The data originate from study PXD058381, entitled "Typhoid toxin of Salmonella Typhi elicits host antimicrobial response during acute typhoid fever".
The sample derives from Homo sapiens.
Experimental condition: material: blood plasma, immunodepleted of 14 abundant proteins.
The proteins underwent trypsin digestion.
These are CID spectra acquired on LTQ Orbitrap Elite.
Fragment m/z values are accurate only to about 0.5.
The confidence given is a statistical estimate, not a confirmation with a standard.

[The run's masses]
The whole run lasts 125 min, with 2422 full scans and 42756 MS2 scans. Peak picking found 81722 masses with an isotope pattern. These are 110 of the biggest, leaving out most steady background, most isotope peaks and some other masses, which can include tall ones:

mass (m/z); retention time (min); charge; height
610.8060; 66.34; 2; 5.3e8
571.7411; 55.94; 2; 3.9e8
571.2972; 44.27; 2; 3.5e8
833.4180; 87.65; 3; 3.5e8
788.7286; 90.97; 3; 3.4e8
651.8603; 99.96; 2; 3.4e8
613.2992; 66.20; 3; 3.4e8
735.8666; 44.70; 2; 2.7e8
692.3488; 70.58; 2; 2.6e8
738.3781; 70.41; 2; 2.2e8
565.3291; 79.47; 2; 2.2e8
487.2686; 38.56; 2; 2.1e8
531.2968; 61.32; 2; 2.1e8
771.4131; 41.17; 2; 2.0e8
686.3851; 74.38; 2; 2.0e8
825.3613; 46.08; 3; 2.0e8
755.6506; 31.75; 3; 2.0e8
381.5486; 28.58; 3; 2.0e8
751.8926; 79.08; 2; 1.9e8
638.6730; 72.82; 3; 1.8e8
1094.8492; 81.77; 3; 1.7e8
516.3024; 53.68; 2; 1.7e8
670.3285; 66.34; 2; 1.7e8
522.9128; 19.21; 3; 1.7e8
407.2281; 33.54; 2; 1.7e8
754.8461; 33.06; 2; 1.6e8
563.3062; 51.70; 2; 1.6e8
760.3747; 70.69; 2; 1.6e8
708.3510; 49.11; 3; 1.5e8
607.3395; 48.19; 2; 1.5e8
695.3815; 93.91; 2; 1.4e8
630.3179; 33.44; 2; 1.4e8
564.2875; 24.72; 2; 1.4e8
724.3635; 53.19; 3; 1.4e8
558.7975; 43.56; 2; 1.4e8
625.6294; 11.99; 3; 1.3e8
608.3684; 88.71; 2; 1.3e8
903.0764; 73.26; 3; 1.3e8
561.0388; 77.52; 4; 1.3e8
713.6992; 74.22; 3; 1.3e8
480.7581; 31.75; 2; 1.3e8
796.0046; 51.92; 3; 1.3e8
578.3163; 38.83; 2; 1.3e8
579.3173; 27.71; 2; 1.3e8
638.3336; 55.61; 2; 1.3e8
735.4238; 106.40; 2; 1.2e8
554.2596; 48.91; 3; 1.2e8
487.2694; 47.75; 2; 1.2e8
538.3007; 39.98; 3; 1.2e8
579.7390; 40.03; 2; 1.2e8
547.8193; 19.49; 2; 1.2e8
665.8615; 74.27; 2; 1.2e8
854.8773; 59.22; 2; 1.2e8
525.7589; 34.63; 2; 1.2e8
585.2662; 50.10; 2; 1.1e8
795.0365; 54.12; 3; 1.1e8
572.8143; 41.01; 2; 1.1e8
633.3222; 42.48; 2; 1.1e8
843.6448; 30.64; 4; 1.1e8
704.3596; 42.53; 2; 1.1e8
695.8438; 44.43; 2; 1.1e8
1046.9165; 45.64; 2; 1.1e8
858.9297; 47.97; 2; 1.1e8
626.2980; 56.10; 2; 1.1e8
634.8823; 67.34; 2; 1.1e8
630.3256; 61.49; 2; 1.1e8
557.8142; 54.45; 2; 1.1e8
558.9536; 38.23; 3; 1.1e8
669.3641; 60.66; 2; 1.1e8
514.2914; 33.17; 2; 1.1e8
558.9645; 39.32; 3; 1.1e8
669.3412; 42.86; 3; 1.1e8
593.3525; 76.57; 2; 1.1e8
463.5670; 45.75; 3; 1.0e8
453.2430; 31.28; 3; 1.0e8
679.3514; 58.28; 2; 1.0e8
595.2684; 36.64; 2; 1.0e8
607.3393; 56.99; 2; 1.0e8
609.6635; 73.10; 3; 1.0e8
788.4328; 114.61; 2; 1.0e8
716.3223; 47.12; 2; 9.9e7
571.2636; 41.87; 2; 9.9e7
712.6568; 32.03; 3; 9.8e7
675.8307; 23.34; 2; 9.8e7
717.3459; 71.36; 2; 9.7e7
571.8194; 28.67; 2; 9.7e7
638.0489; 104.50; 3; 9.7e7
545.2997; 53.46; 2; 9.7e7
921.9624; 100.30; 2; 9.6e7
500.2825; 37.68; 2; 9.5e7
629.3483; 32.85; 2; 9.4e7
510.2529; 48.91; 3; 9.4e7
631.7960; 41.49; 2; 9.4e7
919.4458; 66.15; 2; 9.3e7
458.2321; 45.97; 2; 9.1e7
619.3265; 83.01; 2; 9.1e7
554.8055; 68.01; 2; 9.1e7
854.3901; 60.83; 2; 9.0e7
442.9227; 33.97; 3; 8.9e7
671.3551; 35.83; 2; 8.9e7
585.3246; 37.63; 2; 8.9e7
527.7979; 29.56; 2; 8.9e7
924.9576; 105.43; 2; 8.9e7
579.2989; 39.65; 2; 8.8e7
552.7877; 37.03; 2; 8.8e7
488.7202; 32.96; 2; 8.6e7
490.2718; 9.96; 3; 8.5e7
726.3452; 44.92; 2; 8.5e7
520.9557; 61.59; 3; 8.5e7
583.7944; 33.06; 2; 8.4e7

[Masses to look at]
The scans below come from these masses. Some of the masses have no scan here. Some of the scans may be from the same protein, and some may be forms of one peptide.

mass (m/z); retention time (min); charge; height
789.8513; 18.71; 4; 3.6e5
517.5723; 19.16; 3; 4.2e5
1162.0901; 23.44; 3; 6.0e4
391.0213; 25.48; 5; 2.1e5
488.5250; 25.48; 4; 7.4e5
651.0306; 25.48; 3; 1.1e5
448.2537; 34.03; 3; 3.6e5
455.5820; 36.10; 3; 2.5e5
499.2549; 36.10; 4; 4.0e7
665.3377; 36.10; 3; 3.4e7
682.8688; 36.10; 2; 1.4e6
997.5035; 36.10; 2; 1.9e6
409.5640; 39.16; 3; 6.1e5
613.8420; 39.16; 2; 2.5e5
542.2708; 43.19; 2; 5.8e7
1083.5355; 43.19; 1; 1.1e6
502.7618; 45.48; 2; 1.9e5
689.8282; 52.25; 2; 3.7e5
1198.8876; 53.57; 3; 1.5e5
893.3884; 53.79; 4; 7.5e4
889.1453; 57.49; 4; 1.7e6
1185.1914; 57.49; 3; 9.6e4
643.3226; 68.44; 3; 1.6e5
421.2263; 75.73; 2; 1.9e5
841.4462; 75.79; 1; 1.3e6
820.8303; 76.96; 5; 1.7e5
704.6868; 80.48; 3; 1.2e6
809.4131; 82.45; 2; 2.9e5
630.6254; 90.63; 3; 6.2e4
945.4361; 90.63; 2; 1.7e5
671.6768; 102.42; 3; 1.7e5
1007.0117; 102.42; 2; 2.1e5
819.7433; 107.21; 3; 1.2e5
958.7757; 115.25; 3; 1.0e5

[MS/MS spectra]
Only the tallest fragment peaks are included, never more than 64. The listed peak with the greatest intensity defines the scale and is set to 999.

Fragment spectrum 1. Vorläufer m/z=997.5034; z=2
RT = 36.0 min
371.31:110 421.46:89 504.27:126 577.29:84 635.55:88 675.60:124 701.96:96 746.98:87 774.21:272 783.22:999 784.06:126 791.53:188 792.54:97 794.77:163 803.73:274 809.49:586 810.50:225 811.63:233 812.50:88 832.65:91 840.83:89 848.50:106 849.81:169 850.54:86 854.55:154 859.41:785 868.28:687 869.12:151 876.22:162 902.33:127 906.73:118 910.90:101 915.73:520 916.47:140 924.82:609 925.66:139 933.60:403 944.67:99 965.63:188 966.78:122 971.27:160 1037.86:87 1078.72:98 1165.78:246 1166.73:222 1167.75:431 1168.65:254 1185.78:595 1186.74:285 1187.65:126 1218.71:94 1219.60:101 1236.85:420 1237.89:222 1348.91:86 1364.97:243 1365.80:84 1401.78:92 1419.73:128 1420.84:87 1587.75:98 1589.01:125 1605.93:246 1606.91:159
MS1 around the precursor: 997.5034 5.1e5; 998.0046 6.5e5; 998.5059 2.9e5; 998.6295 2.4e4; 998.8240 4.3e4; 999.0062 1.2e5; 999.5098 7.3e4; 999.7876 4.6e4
Candidates, best first:
* ENADSLQASLRPHADELK, 99%
From: Apolipoprotein A-IV (APOA4, P06727)
Labelled peaks: 504.27 -> y4, 809.49 -> y7, 965.63 -> y8, 1078.72 -> y9, 1165.78 -> y10, 1236.85 -> y11, 1364.97 -> y12, 783.22 -> y14²⁺, 840.83 -> y15²⁺, 876.22 -> y16²⁺, 916.47 -> b9, 1185.78 -> b11, 1419.73 -> b13, 1605.93 -> b15, 803.73 -> b15²⁺, 868.28 -> b16²⁺, 924.82 -> b17²⁺, 791.53 -> y7-H2O, 1167.75 -> b11-H2O, 1401.78 -> b13-H2O, 810.50 -> y7 iso1, 966.78 -> y8 iso1, 1166.73 -> y10 iso1, 1168.65 -> b11-H2O iso1, 1186.74 -> b11 iso1, 1237.89 -> y11 iso1, 1365.80 -> y12 iso1, 1420.84 -> b13 iso1, 1606.91 -> b15 iso1

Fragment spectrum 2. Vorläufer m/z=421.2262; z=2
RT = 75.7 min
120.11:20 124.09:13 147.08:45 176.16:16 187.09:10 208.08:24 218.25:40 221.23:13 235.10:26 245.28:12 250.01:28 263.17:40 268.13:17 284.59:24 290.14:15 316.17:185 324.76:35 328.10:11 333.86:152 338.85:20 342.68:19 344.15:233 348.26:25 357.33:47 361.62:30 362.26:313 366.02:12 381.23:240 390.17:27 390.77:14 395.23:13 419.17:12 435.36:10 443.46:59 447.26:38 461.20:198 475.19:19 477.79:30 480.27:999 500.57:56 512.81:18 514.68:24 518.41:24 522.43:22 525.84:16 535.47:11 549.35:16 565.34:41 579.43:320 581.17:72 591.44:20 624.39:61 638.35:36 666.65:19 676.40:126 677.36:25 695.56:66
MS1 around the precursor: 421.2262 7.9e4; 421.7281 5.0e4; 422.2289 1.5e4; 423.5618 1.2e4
Candidates, best first:
* (fo)-FSVVYAK, 85%
* something else, 15%
From: Alpha-2-HS-glycoprotein (AHSG, P02765)
Labelled peaks: 147.08 -> y1, 218.25 -> y2, 381.23 -> y3, 480.27 -> y4, 579.43 -> y5, 333.86 -> y6²⁺, 263.17 -> b2, 362.26 -> b3, 461.20 -> b4, 624.39 -> b5, 344.15 -> b3-H2O, 235.10 -> a2, 120.11 -> immonium F

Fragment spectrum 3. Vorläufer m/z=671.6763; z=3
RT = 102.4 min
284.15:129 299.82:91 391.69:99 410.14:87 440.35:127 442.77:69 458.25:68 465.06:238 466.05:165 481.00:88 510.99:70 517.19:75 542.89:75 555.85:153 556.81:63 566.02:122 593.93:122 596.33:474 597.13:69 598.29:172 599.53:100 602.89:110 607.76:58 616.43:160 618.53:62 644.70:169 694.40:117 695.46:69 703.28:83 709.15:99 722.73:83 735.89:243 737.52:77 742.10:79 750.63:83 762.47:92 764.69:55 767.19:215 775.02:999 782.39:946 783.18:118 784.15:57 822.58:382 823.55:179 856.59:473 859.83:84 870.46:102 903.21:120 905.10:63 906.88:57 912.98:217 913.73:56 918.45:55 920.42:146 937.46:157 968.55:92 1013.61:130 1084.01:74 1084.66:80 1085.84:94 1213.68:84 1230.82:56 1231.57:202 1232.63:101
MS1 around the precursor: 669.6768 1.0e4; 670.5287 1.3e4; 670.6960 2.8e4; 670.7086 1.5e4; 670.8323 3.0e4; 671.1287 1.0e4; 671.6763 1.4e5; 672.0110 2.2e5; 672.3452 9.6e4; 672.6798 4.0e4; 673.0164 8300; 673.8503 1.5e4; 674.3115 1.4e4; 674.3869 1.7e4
Candidates, best first:
* TSIYPFLDFM(ox)PSPQVVR, 99%
From: Biotinidase (BTD, P43251)
Labelled peaks: 598.29 -> y5, 299.82 -> y5²⁺, 782.39 -> y7, 391.69 -> y7²⁺, 596.33 -> y10²⁺, 775.02 -> y13²⁺, 856.59 -> y14²⁺, 912.98 -> y15²⁺, 822.58 -> b7, 937.46 -> b8, 1084.66 -> b9, 542.89 -> b9²⁺, 1231.57 -> b10, 616.43 -> b10²⁺, 870.46 -> b15²⁺, 920.42 -> b16²⁺, 284.15 -> b3-H2O, 465.06 -> b4 or y8²⁺, 823.55 -> b7 iso1, 1232.63 -> b10 iso1

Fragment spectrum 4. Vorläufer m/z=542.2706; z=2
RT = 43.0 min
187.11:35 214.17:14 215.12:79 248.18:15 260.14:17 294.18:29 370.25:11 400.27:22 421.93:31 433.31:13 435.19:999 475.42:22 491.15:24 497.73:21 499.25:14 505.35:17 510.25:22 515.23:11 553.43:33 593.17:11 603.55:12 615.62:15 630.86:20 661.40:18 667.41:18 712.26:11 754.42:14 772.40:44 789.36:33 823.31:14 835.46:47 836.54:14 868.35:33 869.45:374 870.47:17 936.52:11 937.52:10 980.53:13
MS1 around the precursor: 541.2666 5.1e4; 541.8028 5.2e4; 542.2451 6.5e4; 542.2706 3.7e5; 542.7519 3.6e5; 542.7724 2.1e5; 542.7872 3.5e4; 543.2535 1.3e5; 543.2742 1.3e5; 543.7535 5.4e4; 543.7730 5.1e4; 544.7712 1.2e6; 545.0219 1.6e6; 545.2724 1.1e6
Candidates, best first:
* LTPYADEFK, 90%
From: Apolipoprotein A-IV (APOA4, P06727)
Labelled peaks: 869.45 -> y7, 435.19 -> y7²⁺, 215.12 -> b2, 475.42 -> b4, 661.40 -> b6, 187.11 -> a2, 870.47 -> y7 iso1

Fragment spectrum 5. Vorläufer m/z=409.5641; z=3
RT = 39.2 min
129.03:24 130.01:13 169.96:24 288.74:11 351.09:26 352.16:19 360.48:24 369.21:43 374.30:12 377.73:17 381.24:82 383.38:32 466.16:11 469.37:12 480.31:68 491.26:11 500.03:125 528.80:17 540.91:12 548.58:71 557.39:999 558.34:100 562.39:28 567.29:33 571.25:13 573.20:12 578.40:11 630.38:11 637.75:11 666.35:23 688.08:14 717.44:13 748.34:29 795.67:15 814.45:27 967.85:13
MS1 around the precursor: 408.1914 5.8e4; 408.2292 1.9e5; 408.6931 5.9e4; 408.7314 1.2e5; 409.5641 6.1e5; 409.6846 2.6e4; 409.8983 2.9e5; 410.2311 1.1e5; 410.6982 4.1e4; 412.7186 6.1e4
Candidates, best first:
* LDGKFSVVYAK, 99%
From: Alpha-2-HS-glycoprotein (AHSG, P02765)
Labelled peaks: 381.24 -> y3, 480.31 -> y4, 666.35 -> y6, 500.03 -> y9²⁺, 557.39 -> y10²⁺, 129.03 -> y1-H2O, 562.39 -> y5-NH3

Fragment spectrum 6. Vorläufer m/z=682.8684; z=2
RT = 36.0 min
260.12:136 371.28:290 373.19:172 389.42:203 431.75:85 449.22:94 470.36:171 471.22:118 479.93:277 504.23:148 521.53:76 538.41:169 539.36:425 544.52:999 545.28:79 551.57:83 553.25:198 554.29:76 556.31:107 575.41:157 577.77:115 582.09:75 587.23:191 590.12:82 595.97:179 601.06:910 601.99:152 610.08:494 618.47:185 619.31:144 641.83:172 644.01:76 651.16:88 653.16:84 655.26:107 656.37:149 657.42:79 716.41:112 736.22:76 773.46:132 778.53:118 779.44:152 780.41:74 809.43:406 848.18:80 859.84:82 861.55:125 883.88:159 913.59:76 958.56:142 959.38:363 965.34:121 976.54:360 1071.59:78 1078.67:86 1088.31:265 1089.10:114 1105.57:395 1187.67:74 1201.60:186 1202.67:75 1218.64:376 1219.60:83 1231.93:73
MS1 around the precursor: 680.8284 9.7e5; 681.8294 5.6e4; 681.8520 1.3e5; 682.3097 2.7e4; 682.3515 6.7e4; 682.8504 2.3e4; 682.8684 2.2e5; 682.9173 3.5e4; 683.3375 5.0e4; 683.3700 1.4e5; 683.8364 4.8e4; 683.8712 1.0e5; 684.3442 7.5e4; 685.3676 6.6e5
Against scan 1, the neutral mass is about 629.27 Da lighter. The two peak together, so the shorter may have broken off the longer in the ion source. The peaks in common include that scan's y4, y7 and y9. Moved by the same mass: scan 1's b11 to 556.31 (b5 here), b15 to 976.54 (b9 here).
Candidates, best first:
* QASLRPHADELK, 99%
From: Apolipoprotein A-IV (APOA4, P06727)
Labelled peaks: 260.12 -> y2, 504.23 -> y4, 575.41 -> y5, 809.43 -> y7, 1078.67 -> y9, 556.31 -> b5, 861.55 -> b8, 976.54 -> b9, 1105.57 -> b10, 1218.64 -> b11, 371.28 -> y3-H2O, 538.41 -> b5-H2O, 539.36 -> b5-NH3, 773.46 -> b7-NH3, 958.56 -> b9-H2O, 1201.60 -> b11-NH3, 610.08 -> b11²⁺ or y11-H2O²⁺, 1202.67 -> b11-NH3 iso1, 1219.60 -> b11 iso1

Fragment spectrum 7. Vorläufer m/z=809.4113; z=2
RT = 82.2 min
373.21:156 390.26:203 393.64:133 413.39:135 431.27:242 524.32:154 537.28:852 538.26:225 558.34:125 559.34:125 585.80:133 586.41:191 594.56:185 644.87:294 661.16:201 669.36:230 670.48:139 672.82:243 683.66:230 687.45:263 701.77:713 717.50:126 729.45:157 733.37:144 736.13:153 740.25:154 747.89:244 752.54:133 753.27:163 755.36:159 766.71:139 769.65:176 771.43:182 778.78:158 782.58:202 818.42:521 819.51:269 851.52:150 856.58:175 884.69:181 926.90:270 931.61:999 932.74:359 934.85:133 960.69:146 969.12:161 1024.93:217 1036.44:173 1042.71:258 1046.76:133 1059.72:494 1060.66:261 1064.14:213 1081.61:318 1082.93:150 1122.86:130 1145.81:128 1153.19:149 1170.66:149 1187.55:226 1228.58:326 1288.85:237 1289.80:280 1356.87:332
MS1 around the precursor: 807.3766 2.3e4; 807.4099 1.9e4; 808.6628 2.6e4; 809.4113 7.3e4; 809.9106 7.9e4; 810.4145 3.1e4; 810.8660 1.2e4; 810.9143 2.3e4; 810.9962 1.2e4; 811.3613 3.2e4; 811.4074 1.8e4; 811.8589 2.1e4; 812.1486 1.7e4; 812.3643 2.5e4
Candidates, best first:
* SELTQQLN(-nh3)ALFQDK, 70%
* something else, 30%
From: Apolipoprotein A-IV (APOA4, P06727), if the peptide is right
Labelled peaks: 390.26 -> y3, 537.28 -> y4, 818.42 -> y7, 931.61 -> y8, 1059.72 -> y9, 1187.55 -> y10, 594.56 -> y10²⁺, 1288.85 -> y11, 644.87 -> y11²⁺, 701.77 -> y12²⁺, 431.27 -> b4, 687.45 -> b6, 1081.61 -> b10, 1228.58 -> b11, 1356.87 -> b12, 373.21 -> y3-NH3, 1170.66 -> y10-NH3, 413.39 -> b4-H2O, 669.36 -> b6-H2O, 782.58 -> b7-H2O, 538.26 -> y4 iso1, 819.51 -> y7 iso1, 932.74 -> y8 iso1, 1060.66 -> y9 iso1

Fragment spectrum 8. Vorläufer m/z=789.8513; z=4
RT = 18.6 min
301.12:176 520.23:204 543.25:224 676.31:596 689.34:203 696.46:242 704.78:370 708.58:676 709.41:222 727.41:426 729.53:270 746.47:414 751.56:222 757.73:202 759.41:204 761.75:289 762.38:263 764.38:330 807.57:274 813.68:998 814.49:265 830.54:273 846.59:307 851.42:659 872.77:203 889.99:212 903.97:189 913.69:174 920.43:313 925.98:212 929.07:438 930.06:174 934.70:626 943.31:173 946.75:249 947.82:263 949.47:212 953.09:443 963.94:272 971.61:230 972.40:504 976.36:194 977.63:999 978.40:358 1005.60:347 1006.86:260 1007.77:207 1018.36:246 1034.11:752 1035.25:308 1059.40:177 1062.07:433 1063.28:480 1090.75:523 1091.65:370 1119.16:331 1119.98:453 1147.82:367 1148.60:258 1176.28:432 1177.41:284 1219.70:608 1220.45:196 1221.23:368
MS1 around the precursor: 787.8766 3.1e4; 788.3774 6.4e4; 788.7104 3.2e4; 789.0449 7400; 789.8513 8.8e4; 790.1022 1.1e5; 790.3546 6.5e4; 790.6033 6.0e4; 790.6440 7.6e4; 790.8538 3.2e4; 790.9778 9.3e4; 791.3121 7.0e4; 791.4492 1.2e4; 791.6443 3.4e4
Candidates, best first: no peptide assigned

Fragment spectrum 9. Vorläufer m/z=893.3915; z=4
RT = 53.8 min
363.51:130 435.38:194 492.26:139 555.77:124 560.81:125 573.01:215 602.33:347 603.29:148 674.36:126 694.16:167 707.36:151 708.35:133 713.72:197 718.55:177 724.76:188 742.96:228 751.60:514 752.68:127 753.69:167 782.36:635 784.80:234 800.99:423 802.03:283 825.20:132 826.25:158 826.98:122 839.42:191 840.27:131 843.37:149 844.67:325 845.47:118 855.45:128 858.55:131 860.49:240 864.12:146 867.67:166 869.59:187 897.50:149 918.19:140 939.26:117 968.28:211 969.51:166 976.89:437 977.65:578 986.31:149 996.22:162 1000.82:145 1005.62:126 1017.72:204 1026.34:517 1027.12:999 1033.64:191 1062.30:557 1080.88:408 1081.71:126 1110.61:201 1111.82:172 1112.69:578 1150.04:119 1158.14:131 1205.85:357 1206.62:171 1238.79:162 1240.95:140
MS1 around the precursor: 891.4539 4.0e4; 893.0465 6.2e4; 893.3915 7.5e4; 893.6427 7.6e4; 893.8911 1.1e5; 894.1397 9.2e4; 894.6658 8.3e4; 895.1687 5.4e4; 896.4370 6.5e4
Candidates, best first:
* QC(cam)RPNGM(ox)WDGETAVC(cam)DN(deam)GAGHC(cam)PNPGISLGAVR, 45%
* QC(cam)RPNGM(ox)WDGETAVC(cam)DNGAGHC(cam)PN(deam)PGISLGAVR, 20%
* QC(cam)RPNGMW(ox)DGETAVC(cam)DN(deam)GAGHC(cam)PNPGISLGAVR, 15%
* something else, 20%
From: Complement C2 (C2, P06681), if the peptide is right
Labelled peaks (best match): 602.33 -> y6, 869.59 -> y9, 1080.88 -> y11, 1240.95 -> y12, 753.69 -> y15²⁺, 782.36 -> y16²⁺, 839.42 -> y17²⁺, 976.89 -> y19²⁺, 1026.34 -> y20²⁺, 1062.30 -> y21²⁺, 1112.69 -> y22²⁺, 1205.85 -> y24²⁺, 860.49 -> b7, 1033.64 -> b18²⁺, 996.22 -> b17-H2O²⁺, 603.29 -> y6 iso1, 1081.71 -> y11 iso1

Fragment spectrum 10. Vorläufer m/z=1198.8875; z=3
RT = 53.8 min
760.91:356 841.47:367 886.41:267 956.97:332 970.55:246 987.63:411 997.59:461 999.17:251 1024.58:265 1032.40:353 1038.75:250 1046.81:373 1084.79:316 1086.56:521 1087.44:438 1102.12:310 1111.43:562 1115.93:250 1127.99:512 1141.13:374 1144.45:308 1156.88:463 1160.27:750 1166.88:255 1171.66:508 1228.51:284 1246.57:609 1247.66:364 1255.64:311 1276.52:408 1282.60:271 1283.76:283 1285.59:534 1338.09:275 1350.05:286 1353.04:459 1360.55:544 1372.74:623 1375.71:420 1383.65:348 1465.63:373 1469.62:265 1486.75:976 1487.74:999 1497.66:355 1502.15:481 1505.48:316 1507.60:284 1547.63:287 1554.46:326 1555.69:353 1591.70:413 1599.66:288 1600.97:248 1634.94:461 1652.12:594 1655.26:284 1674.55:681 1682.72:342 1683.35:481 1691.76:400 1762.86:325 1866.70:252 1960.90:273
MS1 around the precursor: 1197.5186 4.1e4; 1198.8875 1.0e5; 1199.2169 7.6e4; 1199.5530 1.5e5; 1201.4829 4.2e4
Candidates, best first:
* VLNC(cam)DKQEVC(cam)EEFSQQLNSNGC(cam)ITQQVHTK picked at isotope +1, 80%
* something else, 20%
From: Pregnancy zone protein (PZP, P20742), if the peptide is right
Labelled peaks: 841.47 -> y7, 1171.66 -> y10, 1285.59 -> y11, 1372.74 -> y12, 1486.75 -> y13, 1599.66 -> y14, 1554.46 -> y26²⁺, 1127.99 -> y28³⁺, 987.63 -> b8, 1086.56 -> b9, 1246.57 -> b10, 1375.71 -> b11, 1111.43 -> b18²⁺, 1555.69 -> b26²⁺, 970.55 -> b8-NH3, 1228.51 -> b10-H2O, 1087.44 -> b9 iso1, 1247.66 -> b10 iso1

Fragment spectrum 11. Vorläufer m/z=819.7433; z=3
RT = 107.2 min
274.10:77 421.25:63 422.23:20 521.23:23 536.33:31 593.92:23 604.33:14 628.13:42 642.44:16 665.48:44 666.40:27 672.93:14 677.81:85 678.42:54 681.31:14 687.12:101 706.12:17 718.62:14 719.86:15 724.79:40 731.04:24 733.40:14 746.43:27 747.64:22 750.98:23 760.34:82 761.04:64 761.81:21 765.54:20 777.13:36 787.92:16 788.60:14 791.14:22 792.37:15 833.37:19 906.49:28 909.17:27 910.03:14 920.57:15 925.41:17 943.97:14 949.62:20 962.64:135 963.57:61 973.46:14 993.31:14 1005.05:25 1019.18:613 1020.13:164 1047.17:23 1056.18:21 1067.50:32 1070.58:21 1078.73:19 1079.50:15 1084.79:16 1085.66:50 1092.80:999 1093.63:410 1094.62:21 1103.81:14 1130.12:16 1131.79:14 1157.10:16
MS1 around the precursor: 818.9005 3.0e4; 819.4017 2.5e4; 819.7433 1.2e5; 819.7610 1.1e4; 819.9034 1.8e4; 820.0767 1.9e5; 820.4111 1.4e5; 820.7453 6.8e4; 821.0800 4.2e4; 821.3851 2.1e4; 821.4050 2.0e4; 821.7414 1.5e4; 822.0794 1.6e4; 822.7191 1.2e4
Candidates, best first: unidentified

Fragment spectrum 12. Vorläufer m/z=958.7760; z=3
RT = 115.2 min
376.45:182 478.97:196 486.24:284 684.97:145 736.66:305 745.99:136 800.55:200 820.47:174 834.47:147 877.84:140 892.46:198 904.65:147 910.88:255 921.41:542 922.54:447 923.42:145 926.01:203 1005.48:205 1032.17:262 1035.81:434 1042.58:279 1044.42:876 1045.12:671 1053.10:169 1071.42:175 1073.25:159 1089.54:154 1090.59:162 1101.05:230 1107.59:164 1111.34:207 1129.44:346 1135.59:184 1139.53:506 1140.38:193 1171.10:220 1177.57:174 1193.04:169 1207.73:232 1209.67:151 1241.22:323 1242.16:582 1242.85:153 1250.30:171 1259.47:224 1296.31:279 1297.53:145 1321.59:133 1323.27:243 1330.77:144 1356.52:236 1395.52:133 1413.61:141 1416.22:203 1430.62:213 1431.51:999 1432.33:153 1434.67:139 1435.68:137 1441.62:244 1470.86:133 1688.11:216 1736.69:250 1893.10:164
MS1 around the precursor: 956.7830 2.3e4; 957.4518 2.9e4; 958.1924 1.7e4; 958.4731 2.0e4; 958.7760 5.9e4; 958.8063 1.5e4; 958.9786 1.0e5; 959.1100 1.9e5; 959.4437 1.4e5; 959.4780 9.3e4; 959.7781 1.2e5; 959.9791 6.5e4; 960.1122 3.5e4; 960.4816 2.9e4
Candidates, best first:
* DIFPNTVFADSNIDSVM(ox)APDAFVC(cam)GR, 90%
From: Coagulation factor XI (F11, P03951)
Labelled peaks: 921.41 -> y8, 1139.53 -> y10, 834.47 -> y15²⁺, 877.84 -> y16²⁺, 1044.42 -> y19²⁺, 1250.30 -> y23²⁺, 1005.48 -> b9, 1207.73 -> b11, 1321.59 -> b12, 1434.67 -> b13, 1242.16 -> b23²⁺, 1135.59 -> y21-H2O²⁺, 1241.22 -> y23-H2O²⁺, 1140.38 -> y10 iso1, 1435.68 -> b13 iso1

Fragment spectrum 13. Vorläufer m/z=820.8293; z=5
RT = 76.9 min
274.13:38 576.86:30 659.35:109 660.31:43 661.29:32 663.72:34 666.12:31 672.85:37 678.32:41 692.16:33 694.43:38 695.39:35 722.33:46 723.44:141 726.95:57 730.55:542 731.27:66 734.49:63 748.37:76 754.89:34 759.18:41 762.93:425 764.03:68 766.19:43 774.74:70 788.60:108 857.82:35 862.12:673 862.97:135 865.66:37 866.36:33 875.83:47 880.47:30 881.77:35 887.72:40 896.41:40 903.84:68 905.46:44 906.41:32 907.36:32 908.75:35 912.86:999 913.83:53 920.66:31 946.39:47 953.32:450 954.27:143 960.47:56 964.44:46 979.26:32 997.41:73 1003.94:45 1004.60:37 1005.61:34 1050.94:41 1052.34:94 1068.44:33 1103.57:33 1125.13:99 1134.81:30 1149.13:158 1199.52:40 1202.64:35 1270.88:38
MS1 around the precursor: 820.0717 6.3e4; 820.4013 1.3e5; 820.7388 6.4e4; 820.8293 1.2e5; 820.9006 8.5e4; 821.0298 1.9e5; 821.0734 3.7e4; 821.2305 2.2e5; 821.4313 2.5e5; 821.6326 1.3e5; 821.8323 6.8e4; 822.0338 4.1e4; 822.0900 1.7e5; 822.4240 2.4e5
Candidates, best first:
* ESLEHTLEETKARYSSQLAN(-nh3)LQSLLSSLEAQLMQIR, 15%
* ESLEHTLEETKARYSSQLANLQ(-nh3)SLLSSLEAQLMQIR, 10%
* FGFVNLGPIFPDGQYFHLRHRGVVQQSLTPHWGHR, 5%
* something else, 70%
From: Keratin, type I cytoskeletal 20 (KRT20, P35900) (or a close relative), if the peptide is right
Labelled peaks (best match): 788.60 -> y6, 1068.44 -> b9, 762.93 -> b13²⁺, 1052.34 -> b18²⁺

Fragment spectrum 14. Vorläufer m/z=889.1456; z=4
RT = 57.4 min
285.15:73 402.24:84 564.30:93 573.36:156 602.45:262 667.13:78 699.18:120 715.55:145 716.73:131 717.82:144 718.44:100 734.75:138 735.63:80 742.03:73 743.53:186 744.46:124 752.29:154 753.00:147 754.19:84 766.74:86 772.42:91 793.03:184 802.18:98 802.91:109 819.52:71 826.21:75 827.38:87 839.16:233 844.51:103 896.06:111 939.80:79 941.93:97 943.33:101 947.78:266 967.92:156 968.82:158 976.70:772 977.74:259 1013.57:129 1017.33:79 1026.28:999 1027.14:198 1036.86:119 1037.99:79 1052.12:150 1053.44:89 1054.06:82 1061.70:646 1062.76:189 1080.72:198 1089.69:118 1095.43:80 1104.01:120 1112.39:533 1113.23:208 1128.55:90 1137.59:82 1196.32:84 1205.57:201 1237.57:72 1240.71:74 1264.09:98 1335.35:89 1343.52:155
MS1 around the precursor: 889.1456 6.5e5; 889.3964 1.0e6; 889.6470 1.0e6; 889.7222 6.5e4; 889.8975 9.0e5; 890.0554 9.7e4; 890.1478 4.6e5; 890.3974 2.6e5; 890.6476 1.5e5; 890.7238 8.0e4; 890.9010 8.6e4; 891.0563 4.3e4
Candidates, best first:
* QC(cam)RPNGMWDGETAVC(cam)DNGAGHC(cam)PNPGISLGAVR, 99%
From: Complement C2 (C2, P06681)
Labelled peaks: 402.24 -> y4, 602.45 -> y6, 715.55 -> y7, 772.42 -> y8, 1080.72 -> y11, 1240.71 -> y12, 839.16 -> y17²⁺, 976.70 -> y19²⁺, 1026.28 -> y20²⁺, 1061.70 -> y21²⁺, 1112.39 -> y22²⁺, 742.03 -> y22³⁺, 844.51 -> b7, 573.36 -> b9²⁺, 802.18 -> b14²⁺, 939.80 -> b16²⁺, 1237.57 -> b22²⁺, 1343.52 -> b24²⁺, 1017.33 -> y20-H2O²⁺, 827.38 -> b7-NH3, 1013.57 -> b8-NH3, 1128.55 -> b9-NH3

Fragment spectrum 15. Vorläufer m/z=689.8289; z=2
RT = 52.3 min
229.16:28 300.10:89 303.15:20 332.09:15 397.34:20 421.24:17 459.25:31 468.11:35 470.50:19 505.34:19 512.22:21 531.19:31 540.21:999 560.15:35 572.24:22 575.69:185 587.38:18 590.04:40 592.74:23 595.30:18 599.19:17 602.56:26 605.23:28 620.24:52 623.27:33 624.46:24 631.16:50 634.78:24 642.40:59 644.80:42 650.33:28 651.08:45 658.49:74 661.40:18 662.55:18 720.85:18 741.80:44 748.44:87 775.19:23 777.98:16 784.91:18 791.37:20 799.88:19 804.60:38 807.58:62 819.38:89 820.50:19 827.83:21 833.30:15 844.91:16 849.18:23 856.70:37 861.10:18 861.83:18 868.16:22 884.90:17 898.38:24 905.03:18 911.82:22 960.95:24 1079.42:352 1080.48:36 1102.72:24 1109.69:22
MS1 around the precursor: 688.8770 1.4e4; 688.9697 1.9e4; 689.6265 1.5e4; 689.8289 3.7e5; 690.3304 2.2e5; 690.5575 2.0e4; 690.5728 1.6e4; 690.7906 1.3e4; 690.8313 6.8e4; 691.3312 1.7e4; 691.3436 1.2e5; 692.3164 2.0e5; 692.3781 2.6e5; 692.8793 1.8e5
Candidates, best first:
* (fo)-SLAPYAQDTQEK, 80%
* S(fo)LAPYAQDTQEK, 5%
From: Apolipoprotein A-IV (APOA4, P06727)
Labelled peaks (best match): 620.24 -> y5, 748.44 -> y6, 819.38 -> y7, 1079.42 -> y9, 540.21 -> y9²⁺, 575.69 -> y10²⁺, 229.16 -> b2, 300.10 -> b3, 560.15 -> b5, 631.16 -> b6, 820.50 -> y7 iso1, 1080.48 -> y9 iso1

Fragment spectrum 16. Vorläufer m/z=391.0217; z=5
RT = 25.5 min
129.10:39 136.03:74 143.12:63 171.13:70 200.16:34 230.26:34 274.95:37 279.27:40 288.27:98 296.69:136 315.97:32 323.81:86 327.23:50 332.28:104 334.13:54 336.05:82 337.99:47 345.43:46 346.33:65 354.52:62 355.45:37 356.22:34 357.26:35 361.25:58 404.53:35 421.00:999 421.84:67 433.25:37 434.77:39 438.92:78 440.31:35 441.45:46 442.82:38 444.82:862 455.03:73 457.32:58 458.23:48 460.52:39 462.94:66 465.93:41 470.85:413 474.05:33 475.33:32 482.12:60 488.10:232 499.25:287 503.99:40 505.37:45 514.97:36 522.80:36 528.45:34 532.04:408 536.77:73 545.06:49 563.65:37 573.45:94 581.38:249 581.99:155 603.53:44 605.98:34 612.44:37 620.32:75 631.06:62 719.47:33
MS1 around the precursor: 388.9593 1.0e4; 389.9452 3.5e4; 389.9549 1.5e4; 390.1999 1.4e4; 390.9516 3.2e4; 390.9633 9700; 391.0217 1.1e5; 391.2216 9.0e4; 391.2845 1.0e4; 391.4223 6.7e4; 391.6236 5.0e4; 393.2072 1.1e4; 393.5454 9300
Candidates, best first:
* AKEQYAVVGHSAHIVTLK, 99%
From: Attractin (ATRN, O75882)
Labelled peaks: 361.25 -> y3, 573.45 -> y5, 336.05 -> y9³⁺, 532.04 -> y10²⁺, 581.38 -> y11²⁺, 421.00 -> y12³⁺, 444.82 -> y13³⁺, 499.25 -> y14³⁺, 200.16 -> b2, 457.32 -> b4, 620.32 -> b5, 136.03 -> immonium Y

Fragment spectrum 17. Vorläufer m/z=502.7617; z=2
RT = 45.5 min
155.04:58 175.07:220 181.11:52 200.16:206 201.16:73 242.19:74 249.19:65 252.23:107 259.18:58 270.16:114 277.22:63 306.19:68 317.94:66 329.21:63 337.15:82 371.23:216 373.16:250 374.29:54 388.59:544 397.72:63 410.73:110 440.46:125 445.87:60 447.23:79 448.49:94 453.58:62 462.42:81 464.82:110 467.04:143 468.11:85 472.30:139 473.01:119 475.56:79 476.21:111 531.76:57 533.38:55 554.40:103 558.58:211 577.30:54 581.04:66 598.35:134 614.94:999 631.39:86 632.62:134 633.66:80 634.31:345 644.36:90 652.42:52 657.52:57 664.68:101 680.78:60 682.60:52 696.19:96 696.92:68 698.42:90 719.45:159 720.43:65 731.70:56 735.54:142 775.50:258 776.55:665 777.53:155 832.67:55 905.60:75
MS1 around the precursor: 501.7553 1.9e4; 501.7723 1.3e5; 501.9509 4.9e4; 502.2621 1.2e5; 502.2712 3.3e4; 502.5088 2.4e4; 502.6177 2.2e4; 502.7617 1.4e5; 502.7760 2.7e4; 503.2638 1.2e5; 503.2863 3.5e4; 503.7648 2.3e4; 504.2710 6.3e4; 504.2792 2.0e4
Candidates, best first:
* (fo)-QLTPYAQR, 35%
* something else, 65%
From: Apolipoprotein A-IV (APOA4, P06727), if the peptide is right
Labelled peaks: 175.07 -> y1, 634.31 -> y5, 270.16 -> b2, 371.23 -> b3, 631.39 -> b5, 252.23 -> b2-H2O, 242.19 -> a2

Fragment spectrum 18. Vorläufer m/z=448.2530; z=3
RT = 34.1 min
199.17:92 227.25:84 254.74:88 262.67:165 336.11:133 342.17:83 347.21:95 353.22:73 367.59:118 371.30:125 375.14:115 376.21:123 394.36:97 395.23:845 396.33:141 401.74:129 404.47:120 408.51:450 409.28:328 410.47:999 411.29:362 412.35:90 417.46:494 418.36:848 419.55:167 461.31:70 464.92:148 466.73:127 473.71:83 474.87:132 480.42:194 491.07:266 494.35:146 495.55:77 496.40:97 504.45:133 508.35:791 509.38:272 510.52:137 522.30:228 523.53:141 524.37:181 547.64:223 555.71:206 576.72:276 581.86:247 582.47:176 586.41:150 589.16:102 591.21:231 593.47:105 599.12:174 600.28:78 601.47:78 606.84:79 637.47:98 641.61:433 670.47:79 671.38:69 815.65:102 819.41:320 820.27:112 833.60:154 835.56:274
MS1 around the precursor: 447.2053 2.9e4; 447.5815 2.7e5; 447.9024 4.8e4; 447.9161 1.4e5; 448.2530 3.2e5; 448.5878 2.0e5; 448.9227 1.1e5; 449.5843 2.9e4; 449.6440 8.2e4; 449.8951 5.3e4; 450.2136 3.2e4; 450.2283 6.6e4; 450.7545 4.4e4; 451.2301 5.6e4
Candidates, best first: none found

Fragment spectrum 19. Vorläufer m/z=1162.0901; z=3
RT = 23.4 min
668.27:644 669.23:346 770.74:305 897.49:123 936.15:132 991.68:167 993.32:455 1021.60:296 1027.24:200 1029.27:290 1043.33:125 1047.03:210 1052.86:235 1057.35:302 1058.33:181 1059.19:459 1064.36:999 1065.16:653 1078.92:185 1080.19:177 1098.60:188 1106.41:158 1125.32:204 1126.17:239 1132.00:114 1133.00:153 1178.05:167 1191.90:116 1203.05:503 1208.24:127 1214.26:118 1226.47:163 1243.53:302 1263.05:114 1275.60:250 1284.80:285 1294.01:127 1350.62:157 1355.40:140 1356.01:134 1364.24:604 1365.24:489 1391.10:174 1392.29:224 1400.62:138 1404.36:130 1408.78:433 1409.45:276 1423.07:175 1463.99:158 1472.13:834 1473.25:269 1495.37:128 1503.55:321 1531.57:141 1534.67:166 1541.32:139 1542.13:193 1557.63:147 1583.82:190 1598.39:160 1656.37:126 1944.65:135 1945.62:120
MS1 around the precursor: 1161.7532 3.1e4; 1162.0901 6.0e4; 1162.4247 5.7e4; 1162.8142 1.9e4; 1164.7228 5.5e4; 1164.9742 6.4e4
Candidates, best first:
* C(cam)DQHTDC(cam)YSC(cam)TANTNDC(cam)HWC(cam)NDHC(cam)VPR picked at isotope +1, 45%
* C(cam)DQHTDC(cam)YSC(cam)TAN(deam)TNDC(cam)HWC(cam)NDHC(cam)VPR, 20%
* C(cam)DQHTDC(cam)YSC(cam)TANTN(deam)DC(cam)HWC(cam)NDHC(cam)VPR, 20%
* something else, 15%
From: Attractin (ATRN, O75882)
Labelled peaks (best match): 668.27 -> y5, 897.49 -> y7, 1057.35 -> y8, 1243.53 -> y9, 770.74 -> y11²⁺, 936.15 -> y14²⁺, 993.32 -> y15²⁺, 1078.92 -> y17²⁺, 1364.24 -> y21²⁺, 1472.13 -> y23²⁺, 1080.19 -> b8, 1214.26 -> b19²⁺, 1294.01 -> b20²⁺, 1408.78 -> b22²⁺, 1226.47 -> y9-NH3, 1531.57 -> y24-H2O²⁺, 1043.33 -> b17-H2O²⁺, 669.23 -> y5 iso1, 1058.33 -> y8 iso1

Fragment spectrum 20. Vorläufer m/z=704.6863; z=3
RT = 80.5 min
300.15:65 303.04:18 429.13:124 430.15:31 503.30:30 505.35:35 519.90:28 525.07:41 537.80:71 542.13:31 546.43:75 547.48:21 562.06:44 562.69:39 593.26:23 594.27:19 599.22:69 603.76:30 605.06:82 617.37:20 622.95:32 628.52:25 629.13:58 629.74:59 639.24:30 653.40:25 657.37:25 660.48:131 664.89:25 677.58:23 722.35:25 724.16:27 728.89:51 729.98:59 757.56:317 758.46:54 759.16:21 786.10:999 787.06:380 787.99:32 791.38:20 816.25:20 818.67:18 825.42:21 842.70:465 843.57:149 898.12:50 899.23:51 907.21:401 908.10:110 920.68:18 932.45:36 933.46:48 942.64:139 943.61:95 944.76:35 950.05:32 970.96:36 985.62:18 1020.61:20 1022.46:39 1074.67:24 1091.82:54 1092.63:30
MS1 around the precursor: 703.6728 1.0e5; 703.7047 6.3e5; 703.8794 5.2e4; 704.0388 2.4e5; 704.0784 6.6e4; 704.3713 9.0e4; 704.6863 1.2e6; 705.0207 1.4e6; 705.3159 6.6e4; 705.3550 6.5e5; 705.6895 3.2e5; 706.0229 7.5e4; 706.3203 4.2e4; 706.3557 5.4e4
Candidates, best first:
* (fo)-SLAELGGHLDQQVEEFRR, 85%
* something else, 15%
From: Apolipoprotein A-IV (APOA4, P06727)
Labelled peaks: 603.76 -> y9²⁺, 660.48 -> y10²⁺, 728.89 -> y11²⁺, 757.56 -> y12²⁺, 786.10 -> y13²⁺, 842.70 -> y14²⁺, 907.21 -> y15²⁺, 605.06 -> y15³⁺, 942.64 -> y16²⁺, 300.15 -> b3, 429.13 -> b4, 542.13 -> b5, 599.22 -> b6, 430.15 -> b4 iso1

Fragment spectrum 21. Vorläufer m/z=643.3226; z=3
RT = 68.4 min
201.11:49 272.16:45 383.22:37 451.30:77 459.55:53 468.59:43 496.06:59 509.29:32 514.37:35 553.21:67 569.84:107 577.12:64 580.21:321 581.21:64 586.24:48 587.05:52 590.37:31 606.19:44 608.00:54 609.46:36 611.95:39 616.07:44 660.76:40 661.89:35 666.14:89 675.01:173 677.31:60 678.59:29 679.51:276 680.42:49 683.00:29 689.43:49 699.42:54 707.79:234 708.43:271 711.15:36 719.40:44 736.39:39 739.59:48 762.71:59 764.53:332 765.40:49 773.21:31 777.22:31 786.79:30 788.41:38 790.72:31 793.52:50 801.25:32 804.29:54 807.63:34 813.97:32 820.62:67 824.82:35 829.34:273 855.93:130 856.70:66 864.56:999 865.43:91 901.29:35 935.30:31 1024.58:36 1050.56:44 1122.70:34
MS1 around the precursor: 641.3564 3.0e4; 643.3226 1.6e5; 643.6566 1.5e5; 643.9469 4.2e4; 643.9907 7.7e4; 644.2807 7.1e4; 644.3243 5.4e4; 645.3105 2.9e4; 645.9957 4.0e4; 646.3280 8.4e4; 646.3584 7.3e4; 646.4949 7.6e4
Candidates, best first:
* SLAELGGHLDQQVEEFR, 99%
From: Apolipoprotein A-IV (APOA4, P06727)
Labelled peaks: 451.30 -> y3, 580.21 -> y4, 1050.56 -> y8, 707.79 -> y12²⁺, 764.53 -> y13²⁺, 829.34 -> y14²⁺, 864.56 -> y15²⁺, 201.11 -> b2, 272.16 -> b3, 514.37 -> b5, 675.01 -> b13²⁺, 739.59 -> b14²⁺, 666.14 -> b13-H2O²⁺, 679.51 -> y5 or y11²⁺, 581.21 -> y4 iso1

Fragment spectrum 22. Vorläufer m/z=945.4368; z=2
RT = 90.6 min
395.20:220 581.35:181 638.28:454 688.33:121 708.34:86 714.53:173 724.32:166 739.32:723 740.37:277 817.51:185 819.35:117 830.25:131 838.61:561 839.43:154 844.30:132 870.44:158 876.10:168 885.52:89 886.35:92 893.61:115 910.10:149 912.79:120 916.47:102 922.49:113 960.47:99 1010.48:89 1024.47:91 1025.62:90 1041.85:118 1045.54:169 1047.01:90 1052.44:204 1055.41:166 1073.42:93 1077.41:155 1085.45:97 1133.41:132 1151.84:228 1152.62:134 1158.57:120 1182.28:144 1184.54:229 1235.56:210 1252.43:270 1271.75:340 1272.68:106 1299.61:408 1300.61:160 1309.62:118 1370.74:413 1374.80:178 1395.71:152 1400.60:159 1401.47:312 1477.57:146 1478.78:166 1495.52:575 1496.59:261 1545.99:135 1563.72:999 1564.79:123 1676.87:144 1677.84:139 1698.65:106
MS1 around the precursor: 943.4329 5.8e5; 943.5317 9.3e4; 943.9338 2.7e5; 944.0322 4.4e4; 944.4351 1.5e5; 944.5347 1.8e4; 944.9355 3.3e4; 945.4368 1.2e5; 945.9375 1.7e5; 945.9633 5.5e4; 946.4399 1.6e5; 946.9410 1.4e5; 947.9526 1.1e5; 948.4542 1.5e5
Candidates, best first:
* NVIYTDC(cam)WVTGWGYR, 99%
From: Coagulation factor XI (F11, P03951)
Labelled peaks: 395.20 -> y3, 581.35 -> y4, 638.28 -> y5, 739.32 -> y6, 838.61 -> y7, 1024.47 -> y8, 1184.54 -> y9, 1299.61 -> y10, 1400.60 -> y11, 1563.72 -> y12, 1676.87 -> y13, 1052.44 -> b8, 1252.43 -> b10, 1309.62 -> b11, 1495.52 -> b12, 688.33 -> b6-H2O, 1235.56 -> b10-NH3, 1477.57 -> b12-H2O, 1698.65 -> b14-NH3, 740.37 -> y6 iso1, 839.43 -> y7 iso1, 1300.61 -> y10 iso1, 1496.59 -> b12 iso1, 1564.79 -> y12 iso1, 1677.84 -> y13 iso1

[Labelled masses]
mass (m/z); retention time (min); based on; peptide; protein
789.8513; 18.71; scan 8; unassigned; -
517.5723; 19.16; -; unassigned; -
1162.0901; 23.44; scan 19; C(cam)DQHTDC(cam)YSC(cam)TANTNDC(cam)HWC(cam)NDHC(cam)VPR picked at isotope +1 (modification uncertain); ATRN
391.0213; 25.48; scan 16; AKEQYAVVGHSAHIVTLK; ATRN
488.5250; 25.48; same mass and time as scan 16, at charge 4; AKEQYAVVGHSAHIVTLK; ATRN
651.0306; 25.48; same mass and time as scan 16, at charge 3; AKEQYAVVGHSAHIVTLK; ATRN
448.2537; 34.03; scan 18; unassigned; -
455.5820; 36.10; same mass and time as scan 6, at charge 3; QASLRPHADELK; APOA4
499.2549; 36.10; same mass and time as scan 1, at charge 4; ENADSLQASLRPHADELK; APOA4
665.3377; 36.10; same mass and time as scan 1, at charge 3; ENADSLQASLRPHADELK; APOA4
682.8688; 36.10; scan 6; QASLRPHADELK; APOA4
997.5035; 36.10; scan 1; ENADSLQASLRPHADELK; APOA4
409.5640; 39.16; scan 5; LDGKFSVVYAK; AHSG
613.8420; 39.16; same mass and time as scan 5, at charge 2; LDGKFSVVYAK; AHSG
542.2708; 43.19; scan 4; LTPYADEFK; APOA4
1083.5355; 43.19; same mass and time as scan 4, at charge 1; LTPYADEFK; APOA4
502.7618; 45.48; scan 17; (fo)-QLTPYAQR (only a guess); APOA4, if the peptide is right
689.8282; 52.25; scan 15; (fo)-SLAPYAQDTQEK (site uncertain); APOA4
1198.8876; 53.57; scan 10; VLNC(cam)DKQEVC(cam)EEFSQQLNSNGC(cam)ITQQVHTK picked at isotope +1 (uncertain); PZP, if the peptide is right
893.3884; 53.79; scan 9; QC(cam)RPNGM(ox)WDGETAVC(cam)DN(deam)GAGHC(cam)PNPGISLGAVR (only a guess); C2, if the peptide is right
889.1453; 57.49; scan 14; QC(cam)RPNGMWDGETAVC(cam)DNGAGHC(cam)PNPGISLGAVR; C2
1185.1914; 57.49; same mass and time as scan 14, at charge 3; QC(cam)RPNGMWDGETAVC(cam)DNGAGHC(cam)PNPGISLGAVR; C2
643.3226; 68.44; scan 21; SLAELGGHLDQQVEEFR; APOA4
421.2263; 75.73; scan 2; (fo)-FSVVYAK; AHSG
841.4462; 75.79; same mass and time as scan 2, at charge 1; (fo)-FSVVYAK; AHSG
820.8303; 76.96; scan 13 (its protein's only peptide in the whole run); ESLEHTLEETKARYSSQLAN(-nh3)LQSLLSSLEAQLMQIR (only a guess); KRT20 (or a close relative), if the peptide is right (rests on one peptide)
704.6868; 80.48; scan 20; (fo)-SLAELGGHLDQQVEEFRR; APOA4
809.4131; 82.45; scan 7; SELTQQLN(-nh3)ALFQDK (uncertain); APOA4, if the peptide is right
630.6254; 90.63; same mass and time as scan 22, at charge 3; NVIYTDC(cam)WVTGWGYR; F11
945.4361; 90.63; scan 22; NVIYTDC(cam)WVTGWGYR; F11
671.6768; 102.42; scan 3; TSIYPFLDFM(ox)PSPQVVR; BTD
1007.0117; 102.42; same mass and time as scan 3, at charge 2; TSIYPFLDFM(ox)PSPQVVR; BTD
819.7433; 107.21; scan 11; unassigned; -
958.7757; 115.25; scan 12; DIFPNTVFADSNIDSVM(ox)APDAFVC(cam)GR; F11

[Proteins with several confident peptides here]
- Scans 1, 4, 6, 15, 20 and 21: 6 peptides of Apolipoprotein A-IV (APOA4, P06727). These scans cover residues 170-187, 201-209, 222-233 and 288-305 of its 396 residues. Scans 7 and 17 may belong here too.
- Scans 2 and 5: 2 peptides of Alpha-2-HS-glycoprotein (AHSG, P02765). These scans cover residues 121-131 of its 367 residues.
- Scans 12 and 22: 2 peptides of Coagulation factor XI (F11, P03951). These scans cover residues 203-228 and 508-522 of its 625 residues.
- Scans 16 and 19: 2 peptides of Attractin (ATRN, O75882). These scans cover residues 438-455 and 704-730 of its 1429 residues.